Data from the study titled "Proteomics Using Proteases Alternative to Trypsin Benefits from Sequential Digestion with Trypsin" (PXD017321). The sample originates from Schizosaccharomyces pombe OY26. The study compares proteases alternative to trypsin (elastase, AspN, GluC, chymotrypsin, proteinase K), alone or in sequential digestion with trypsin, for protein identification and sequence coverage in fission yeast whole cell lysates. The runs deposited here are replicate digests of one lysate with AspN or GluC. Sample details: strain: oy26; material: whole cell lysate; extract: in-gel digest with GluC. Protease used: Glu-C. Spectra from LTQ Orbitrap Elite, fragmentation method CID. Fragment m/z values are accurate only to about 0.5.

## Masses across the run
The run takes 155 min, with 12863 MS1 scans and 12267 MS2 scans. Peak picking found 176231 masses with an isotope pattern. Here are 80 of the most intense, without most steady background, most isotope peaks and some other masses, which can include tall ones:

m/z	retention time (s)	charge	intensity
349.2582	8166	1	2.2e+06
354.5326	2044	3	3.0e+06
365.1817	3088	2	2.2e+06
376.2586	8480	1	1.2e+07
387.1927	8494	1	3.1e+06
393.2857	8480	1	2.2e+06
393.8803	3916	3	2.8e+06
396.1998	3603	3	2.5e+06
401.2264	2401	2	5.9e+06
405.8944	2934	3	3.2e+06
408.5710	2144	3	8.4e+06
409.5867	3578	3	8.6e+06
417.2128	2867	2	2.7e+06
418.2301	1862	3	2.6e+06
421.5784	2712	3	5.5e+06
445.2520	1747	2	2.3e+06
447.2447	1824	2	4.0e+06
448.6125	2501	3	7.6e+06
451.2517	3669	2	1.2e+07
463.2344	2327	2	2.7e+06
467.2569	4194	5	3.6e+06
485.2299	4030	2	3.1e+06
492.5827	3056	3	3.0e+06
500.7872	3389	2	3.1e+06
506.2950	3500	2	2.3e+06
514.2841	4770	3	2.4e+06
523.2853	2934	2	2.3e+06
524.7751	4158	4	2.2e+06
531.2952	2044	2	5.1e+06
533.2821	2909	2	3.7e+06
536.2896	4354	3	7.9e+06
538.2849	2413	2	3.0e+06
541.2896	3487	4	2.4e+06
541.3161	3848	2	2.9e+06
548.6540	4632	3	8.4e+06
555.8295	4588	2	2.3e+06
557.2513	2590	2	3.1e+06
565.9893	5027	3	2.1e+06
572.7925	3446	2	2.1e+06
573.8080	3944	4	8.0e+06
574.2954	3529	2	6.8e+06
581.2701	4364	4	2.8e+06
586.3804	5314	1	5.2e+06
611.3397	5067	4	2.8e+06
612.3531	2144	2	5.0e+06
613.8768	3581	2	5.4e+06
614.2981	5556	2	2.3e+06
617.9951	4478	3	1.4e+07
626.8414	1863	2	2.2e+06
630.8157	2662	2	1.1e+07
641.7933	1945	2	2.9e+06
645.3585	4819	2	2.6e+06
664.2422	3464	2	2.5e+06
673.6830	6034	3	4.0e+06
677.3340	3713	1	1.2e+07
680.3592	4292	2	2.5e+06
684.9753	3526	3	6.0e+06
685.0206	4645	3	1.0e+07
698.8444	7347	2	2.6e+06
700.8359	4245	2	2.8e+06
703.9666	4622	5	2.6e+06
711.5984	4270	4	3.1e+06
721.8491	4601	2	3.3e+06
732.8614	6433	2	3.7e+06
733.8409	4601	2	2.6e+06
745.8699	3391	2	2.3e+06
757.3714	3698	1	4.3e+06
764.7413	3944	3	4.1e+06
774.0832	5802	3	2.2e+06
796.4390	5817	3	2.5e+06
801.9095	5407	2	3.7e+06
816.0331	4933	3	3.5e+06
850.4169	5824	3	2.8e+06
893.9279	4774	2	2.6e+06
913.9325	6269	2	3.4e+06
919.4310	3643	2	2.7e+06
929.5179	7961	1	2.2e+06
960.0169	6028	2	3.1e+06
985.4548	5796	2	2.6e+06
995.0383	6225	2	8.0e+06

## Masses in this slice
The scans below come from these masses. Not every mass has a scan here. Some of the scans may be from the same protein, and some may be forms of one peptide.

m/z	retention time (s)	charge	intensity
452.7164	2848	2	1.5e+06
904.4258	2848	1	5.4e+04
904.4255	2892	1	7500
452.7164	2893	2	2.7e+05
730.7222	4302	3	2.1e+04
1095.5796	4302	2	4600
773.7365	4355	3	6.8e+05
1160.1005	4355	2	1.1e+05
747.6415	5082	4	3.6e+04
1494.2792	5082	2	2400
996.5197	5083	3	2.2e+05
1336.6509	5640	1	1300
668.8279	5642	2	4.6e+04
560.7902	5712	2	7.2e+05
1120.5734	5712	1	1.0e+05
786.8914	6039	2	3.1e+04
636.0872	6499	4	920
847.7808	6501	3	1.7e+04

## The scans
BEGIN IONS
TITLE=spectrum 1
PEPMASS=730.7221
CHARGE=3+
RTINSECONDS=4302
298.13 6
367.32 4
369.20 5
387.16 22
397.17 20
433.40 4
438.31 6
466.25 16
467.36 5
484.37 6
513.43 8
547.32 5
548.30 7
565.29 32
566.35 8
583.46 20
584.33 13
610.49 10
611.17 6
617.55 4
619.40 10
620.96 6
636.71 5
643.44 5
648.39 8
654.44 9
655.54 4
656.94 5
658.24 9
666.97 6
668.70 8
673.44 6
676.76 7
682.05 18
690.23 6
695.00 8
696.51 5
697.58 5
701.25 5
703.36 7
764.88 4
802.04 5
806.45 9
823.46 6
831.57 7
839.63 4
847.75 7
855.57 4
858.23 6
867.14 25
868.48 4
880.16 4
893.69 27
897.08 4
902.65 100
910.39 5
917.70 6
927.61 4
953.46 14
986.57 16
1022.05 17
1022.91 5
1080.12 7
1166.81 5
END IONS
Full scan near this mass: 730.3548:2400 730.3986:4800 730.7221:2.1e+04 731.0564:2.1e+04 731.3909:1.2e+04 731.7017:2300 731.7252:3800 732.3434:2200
Top candidate: KLATVPSGGAAAAAAPAAAGGAAPAAE
Probability: 99%
Assigned peaks:
902.65: b23^2+
893.69: b23-H2O^2+
867.14: b22^2+
387.16: y4
397.17: b4-NH3 or b9-H2O^2+
1022.05: b26^2+
986.57: b25^2+
953.46: y12 or b11
610.49: b6 or b15-H2O^2+
619.40: b15^2+
513.43: b5
703.36: b17^2+
831.57: b21^2+
643.44: y8
369.20: y4-H2O

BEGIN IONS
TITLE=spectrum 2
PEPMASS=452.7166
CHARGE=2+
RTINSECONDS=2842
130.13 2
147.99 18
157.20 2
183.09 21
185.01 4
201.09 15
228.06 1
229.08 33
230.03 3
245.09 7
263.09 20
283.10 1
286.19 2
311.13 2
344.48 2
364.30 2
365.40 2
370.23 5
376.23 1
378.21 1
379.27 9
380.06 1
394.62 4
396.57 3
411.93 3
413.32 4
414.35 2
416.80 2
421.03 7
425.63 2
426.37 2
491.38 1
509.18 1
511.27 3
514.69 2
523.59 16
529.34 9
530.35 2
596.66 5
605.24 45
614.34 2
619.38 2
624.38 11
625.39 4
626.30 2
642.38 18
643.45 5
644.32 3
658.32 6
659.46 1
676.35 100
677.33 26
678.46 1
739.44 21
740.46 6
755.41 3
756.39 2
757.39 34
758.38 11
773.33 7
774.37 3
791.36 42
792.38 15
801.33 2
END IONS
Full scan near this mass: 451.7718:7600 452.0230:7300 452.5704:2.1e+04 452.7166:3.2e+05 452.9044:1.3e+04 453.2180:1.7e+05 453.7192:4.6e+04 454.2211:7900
Top candidate: LDGKDIDE
Probability: 99%
Assigned peaks:
676.35: y6
791.36: y7
757.39: b7
229.08: b2
677.33: y6 isotope
739.44: b7-H2O
263.09: y2
642.38: b6
147.99: y1
201.09: a2
792.38: y7 isotope
624.38: b6-H2O
758.38: b7 isotope
529.34: b5
379.27: b7^2+
773.33: y7-H2O
245.09: y2-H2O
658.32: y6-H2O
643.45: b6 isotope
511.27: b5-H2O
530.35: b5 isotope
130.13: y1-H2O
619.38: y5
659.46: y6-H2O isotope
376.23: y3

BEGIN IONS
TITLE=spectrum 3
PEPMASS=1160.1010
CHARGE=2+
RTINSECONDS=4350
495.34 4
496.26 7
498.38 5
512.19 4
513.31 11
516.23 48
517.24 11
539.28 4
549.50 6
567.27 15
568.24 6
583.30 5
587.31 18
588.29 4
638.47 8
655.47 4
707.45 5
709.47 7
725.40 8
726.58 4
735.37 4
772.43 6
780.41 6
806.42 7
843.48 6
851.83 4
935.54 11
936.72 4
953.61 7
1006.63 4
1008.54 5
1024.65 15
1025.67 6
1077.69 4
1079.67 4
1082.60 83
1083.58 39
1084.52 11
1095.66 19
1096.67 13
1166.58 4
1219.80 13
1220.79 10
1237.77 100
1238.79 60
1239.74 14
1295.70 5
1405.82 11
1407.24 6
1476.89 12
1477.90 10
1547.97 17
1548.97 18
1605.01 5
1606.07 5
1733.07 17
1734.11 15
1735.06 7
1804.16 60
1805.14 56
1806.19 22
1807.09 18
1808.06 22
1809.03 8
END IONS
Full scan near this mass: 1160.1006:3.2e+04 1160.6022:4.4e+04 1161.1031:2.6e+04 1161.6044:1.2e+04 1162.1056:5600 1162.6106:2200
Compared with scan 1, this peptide measures about 129.04 Da heavier. Shared peaks include scan 1's b5. Shifted by that mass: that scan's y4 to 516.23 (y5 here), y8 to 772.43 (y9 here).
Top candidate: KLATVPSGGAAAAAAPAAAGGAAPAAEE
Probability: 90%
Assigned peaks:
1237.77: b15
1082.60: y13
1804.16: b23
1238.79: b15 isotope
1805.14: b23 isotope
516.23: y5
1083.58: y13 isotope
1095.66: b13
587.31: y6
1548.97: b19 isotope
1547.97: b19
1733.07: b22
1734.11: b22 isotope
1024.65: b12
1096.67: b13 isotope
1219.80: b15-H2O
1476.89: b18
513.31: b5
517.24: y5 isotope
1405.82: b17
935.54: b11-H2O
1477.90: b18 isotope
1220.79: b15-H2O isotope
953.61: b11
496.26: b5-NH3
843.48: y10
772.43: y9
1025.67: b12 isotope
1606.07: b20 isotope
1295.70: y16
1605.01: b20
498.38: y5-H2O
1166.58: b14
1006.63: b12-H2O
588.29: y6 isotope
1077.69: b13-H2O
495.34: b5-H2O

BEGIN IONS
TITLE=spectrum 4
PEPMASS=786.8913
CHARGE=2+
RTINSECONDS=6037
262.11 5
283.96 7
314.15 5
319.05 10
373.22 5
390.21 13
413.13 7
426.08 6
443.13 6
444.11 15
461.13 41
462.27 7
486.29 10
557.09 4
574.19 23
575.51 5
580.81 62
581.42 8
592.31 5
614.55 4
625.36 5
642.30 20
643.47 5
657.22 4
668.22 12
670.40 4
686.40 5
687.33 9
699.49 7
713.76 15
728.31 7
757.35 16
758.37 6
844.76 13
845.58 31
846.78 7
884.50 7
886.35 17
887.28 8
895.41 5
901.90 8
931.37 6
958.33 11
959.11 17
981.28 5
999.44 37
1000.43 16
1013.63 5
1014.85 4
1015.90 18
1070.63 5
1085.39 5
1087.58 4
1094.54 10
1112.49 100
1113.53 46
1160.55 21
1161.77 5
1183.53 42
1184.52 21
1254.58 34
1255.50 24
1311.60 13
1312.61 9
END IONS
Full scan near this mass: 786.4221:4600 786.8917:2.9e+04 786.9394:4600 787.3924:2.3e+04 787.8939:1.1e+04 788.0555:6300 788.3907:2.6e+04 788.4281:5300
Relative to scan 2, the neutral mass is about 668.35 Da heavier. Shared peaks include that scan's b6 and b7. Moved by the same mass: that scan's y2 to 931.37 (y9 here).
Top candidate: LDGKDIDELIAAGNE
Probability: 99%
Assigned peaks:
1112.49: b10
1113.53: b10 isotope
1183.53: b11
461.13: y5
999.44: b9
1254.58: b12
1255.50: b12 isotope
574.19: y6
1184.52: b11 isotope
642.30: b6
886.35: b8
757.35: b7
1000.43: b9 isotope
444.11: y5-NH3
1311.60: b13
390.21: y4
1094.54: b10-H2O
319.05: y3
687.33: y7
1312.61: b13 isotope
887.28: b8 isotope
462.27: y5 isotope
443.13: y5-H2O
931.37: y9
758.37: b7 isotope
625.36: b6-NH3
262.11: y2
643.47: b6 isotope

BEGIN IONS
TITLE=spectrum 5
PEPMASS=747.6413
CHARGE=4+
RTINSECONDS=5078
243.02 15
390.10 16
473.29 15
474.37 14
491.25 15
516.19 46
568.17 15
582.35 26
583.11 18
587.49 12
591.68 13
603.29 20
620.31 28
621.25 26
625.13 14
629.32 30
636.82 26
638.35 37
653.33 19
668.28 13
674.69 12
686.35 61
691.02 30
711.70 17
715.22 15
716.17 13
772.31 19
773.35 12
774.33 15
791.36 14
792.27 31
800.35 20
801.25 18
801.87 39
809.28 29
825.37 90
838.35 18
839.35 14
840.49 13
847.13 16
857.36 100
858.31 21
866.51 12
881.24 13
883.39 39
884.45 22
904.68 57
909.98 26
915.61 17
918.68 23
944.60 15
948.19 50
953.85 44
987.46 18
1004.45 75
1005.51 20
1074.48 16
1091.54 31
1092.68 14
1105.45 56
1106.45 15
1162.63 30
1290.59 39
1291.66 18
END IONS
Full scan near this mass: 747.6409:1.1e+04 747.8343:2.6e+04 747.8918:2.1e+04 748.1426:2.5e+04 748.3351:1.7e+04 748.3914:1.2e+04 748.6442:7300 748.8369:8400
Compared with scan 3, the neutral mass is about 668.35 Da heavier. The peaks in common include scan 3's y5, y6 and y9.
Top candidate: LIAAGNEKLATVPSGGAAAAAAPAAAGGAAPAAEE
Probability: 90%
Assigned peaks:
516.19: y5
953.85: b22^2+
772.31: y9
847.13: b19^2+
491.25: b10^2+
944.60: b22-H2O^2+ or y24-H2O^2+
715.22: y8
591.68: b12^2+
587.49: y6
773.35: y9 isotope

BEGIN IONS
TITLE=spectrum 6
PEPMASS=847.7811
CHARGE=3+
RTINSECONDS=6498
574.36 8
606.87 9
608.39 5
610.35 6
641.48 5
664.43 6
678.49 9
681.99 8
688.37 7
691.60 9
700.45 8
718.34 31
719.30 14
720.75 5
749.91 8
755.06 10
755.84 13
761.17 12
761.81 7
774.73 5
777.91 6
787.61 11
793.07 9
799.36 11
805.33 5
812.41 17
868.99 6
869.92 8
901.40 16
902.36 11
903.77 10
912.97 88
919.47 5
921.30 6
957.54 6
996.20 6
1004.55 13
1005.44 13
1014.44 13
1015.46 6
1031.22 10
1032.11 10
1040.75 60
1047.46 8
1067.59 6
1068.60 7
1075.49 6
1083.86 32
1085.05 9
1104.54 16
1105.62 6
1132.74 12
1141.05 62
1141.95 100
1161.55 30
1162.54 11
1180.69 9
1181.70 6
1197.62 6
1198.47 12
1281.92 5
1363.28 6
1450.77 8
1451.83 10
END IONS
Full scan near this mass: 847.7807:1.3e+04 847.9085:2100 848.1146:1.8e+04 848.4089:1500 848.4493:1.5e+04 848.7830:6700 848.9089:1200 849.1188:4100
Top candidate: MKYLAAYLLLTVGGKNSPSASDIE
Probability: 99%
Assigned peaks:
1141.95: y22^2+
912.97: b17^2+
1141.05: b22^2+
1083.86: b21^2+
718.34: y7
1161.55: y12
812.41: b15^2+
1104.54: y11
901.40: y9-H2O
719.30: y7 isotope
1004.55: b19^2+
761.17: b22^3+
902.36: y9-H2O isotope
1162.54: y12 isotope
1031.22: b20-H2O^2+
903.77: b17-H2O^2+
1180.69: b10
678.49: b6
1047.46: y10
1181.70: b10 isotope
1105.62: y11 isotope
1197.62: b23^2+
868.99: b16^2+
1067.59: b9
805.33: y8
1281.92: b11
919.47: y9

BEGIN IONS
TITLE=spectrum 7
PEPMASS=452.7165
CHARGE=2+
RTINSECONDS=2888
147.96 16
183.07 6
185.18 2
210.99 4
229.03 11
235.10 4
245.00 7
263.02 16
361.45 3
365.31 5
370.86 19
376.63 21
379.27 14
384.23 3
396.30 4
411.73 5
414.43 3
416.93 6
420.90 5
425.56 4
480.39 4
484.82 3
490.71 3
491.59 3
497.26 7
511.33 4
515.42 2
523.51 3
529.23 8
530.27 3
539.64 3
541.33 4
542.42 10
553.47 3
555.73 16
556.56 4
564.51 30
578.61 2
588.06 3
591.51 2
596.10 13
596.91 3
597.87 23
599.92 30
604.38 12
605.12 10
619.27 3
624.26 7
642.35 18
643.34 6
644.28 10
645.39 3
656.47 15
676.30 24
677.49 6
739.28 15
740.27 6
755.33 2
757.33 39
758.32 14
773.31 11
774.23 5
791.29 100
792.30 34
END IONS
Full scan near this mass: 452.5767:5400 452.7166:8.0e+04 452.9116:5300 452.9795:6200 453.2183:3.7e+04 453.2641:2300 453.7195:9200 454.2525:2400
Same precursor as scan 2. The peaks in common include scan 2's b6, b7, b7^2+, y1, y2, y5, y6 and y7.
Top candidate: LDGKDIDE
Probability: 99%
Assigned peaks:
791.29: y7
757.33: b7
792.30: y7 isotope
676.30: y6
642.35: b6
263.02: y2
147.96: y1
739.28: b7-H2O
379.27: b7^2+
758.32: b7 isotope
229.03: b2
773.31: y7-H2O
529.23: b5
624.26: b6-H2O
245.00: y2-H2O
643.34: b6 isotope
677.49: y6 isotope
210.99: b2-H2O
619.27: y5
530.27: b5 isotope

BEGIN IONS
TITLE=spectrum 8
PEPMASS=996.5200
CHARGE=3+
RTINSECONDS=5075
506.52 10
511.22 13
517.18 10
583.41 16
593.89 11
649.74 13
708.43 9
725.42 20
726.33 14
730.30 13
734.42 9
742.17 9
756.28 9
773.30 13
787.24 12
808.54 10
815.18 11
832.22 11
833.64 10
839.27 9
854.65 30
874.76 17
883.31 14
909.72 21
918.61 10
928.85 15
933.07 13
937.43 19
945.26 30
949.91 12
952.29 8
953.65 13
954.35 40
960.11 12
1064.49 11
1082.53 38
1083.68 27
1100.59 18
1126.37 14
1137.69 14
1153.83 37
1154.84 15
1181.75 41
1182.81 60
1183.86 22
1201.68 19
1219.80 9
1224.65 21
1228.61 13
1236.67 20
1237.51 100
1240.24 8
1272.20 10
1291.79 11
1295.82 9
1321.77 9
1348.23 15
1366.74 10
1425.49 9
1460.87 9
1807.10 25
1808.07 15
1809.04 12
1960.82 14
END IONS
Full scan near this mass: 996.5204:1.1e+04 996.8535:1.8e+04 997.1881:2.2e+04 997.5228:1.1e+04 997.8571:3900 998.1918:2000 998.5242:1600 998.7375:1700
Against scan 3, this peptide measures about 668.35 Da heavier. Recurring here: that scan's y13 and y16. Moved by the same mass: that scan's b5 to 1181.75 (b12 here).
Top candidate: LIAAGNEKLATVPSGGAAAAAAPAAAGGAAPAAEE
Probability: 60%
Other candidates: other, 40%
Assigned peaks:
1181.75: b12
1082.53: y13
1153.83: y14
1083.68: y13 isotope
1224.65: y15
1236.67: b30^2+
1154.84: y14 isotope
953.65: b22^2+ or a10
1366.74: y17
1295.82: y16

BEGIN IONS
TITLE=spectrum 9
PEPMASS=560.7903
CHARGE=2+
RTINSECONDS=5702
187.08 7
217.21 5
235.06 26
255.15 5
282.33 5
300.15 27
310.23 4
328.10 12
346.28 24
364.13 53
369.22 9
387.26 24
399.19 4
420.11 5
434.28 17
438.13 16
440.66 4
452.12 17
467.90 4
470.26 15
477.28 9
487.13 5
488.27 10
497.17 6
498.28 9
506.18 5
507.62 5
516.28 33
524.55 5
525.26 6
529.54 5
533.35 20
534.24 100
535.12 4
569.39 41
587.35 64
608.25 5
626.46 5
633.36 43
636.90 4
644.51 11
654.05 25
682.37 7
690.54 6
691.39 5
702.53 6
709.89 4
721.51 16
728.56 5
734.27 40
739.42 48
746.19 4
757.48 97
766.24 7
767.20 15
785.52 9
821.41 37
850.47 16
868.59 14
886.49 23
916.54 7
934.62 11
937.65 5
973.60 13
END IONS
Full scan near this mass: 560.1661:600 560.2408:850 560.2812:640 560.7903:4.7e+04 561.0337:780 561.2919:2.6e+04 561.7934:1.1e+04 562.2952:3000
Top candidate: SVLSTVGIESE
Probability: 99%
Assigned peaks:
534.24: y5
757.48: b8
587.35: b6
364.13: y3
739.42: b8-H2O
633.36: y6
569.39: b6-H2O
734.27: y7
821.41: y8
300.15: b3
235.06: y2
387.26: b4
886.49: b9
470.26: b5-H2O
973.60: b10
644.51: b7
934.62: y9
488.27: b5
369.22: b4-H2O
477.28: y4
916.54: y9-H2O
187.08: b2
282.33: b3-H2O
626.46: b7-H2O
535.12: y5 isotope

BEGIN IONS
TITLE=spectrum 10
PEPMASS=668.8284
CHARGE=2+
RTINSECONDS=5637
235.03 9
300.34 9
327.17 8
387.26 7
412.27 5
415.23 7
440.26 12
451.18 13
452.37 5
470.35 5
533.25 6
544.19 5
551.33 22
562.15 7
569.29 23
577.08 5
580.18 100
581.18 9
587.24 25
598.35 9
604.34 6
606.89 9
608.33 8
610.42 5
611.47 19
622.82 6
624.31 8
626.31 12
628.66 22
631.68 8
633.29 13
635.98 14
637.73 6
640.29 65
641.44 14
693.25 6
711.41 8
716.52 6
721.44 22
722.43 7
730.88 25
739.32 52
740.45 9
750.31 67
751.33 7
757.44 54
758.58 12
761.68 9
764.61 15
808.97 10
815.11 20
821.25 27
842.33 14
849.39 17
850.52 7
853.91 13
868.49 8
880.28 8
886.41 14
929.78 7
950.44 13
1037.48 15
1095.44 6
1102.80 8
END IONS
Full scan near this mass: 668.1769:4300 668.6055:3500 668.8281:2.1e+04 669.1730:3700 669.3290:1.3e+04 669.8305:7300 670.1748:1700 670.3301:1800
Against scan 9, this peptide measures about 216.08 Da heavier. The peaks in common include scan 9's b4, b6, b8, b9 and y2. Moved by the same mass: scan 9's y3 to 580.18 (y5 here), y4 to 693.25 (y6 here), y5 to 750.31 (y7 here), y6 to 849.39 (y8 here), y7 to 950.44 (y9 here).
Top candidate: SVLSTVGIESESE
Probability: 99%
Assigned peaks:
580.18: y5
750.31: y7
757.44: b8
587.24: b6
569.29: b6-H2O
849.39: y8
1037.48: y10
886.41: b9
950.44: y9
451.18: y4
626.31: b7-H2O
758.58: b8 isotope
581.18: y5 isotope
235.03: y2
868.49: b9-H2O
850.52: y8 isotope
387.26: b4
562.15: y5-H2O
751.33: y7 isotope
693.25: y6
452.37: y4 isotope
470.35: b5-H2O

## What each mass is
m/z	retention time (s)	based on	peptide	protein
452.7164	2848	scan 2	LDGKDIDE	rpp203
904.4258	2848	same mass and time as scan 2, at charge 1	LDGKDIDE	rpp203
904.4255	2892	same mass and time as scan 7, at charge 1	LDGKDIDE	rpp203
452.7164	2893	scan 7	LDGKDIDE	rpp203
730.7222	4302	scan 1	KLATVPSGGAAAAAAPAAAGGAAPAAE	rpp203
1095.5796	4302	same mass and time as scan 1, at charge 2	KLATVPSGGAAAAAAPAAAGGAAPAAE	rpp203
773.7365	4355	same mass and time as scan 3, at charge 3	KLATVPSGGAAAAAAPAAAGGAAPAAEE	rpp203
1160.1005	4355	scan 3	KLATVPSGGAAAAAAPAAAGGAAPAAEE	rpp203
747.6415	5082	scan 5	LIAAGNEKLATVPSGGAAAAAAPAAAGGAAPAAEE	rpp203
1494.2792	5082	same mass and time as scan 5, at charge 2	LIAAGNEKLATVPSGGAAAAAAPAAAGGAAPAAEE	rpp203
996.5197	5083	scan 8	LIAAGNEKLATVPSGGAAAAAAPAAAGGAAPAAEE (uncertain)	rpp203, if the peptide is right
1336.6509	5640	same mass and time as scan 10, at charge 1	SVLSTVGIESESE	rpp203
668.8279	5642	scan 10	SVLSTVGIESESE	rpp203
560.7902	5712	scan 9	SVLSTVGIESE	rpp203
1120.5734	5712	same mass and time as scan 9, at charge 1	SVLSTVGIESE	rpp203
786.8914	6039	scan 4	LDGKDIDELIAAGNE	rpp203
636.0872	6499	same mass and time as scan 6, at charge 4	MKYLAAYLLLTVGGKNSPSASDIE	rpp203
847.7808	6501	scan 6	MKYLAAYLLLTVGGKNSPSASDIE	rpp203

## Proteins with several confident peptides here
- Scans 1, 2, 3, 4, 5, 6, 7, 9 and 10: 8 peptides of Large ribosomal subunit protein P2C (rpp203, O14317). These scans cover residues 1-37 and 46-88 of its 110 residues. Scan 8 may belong here too.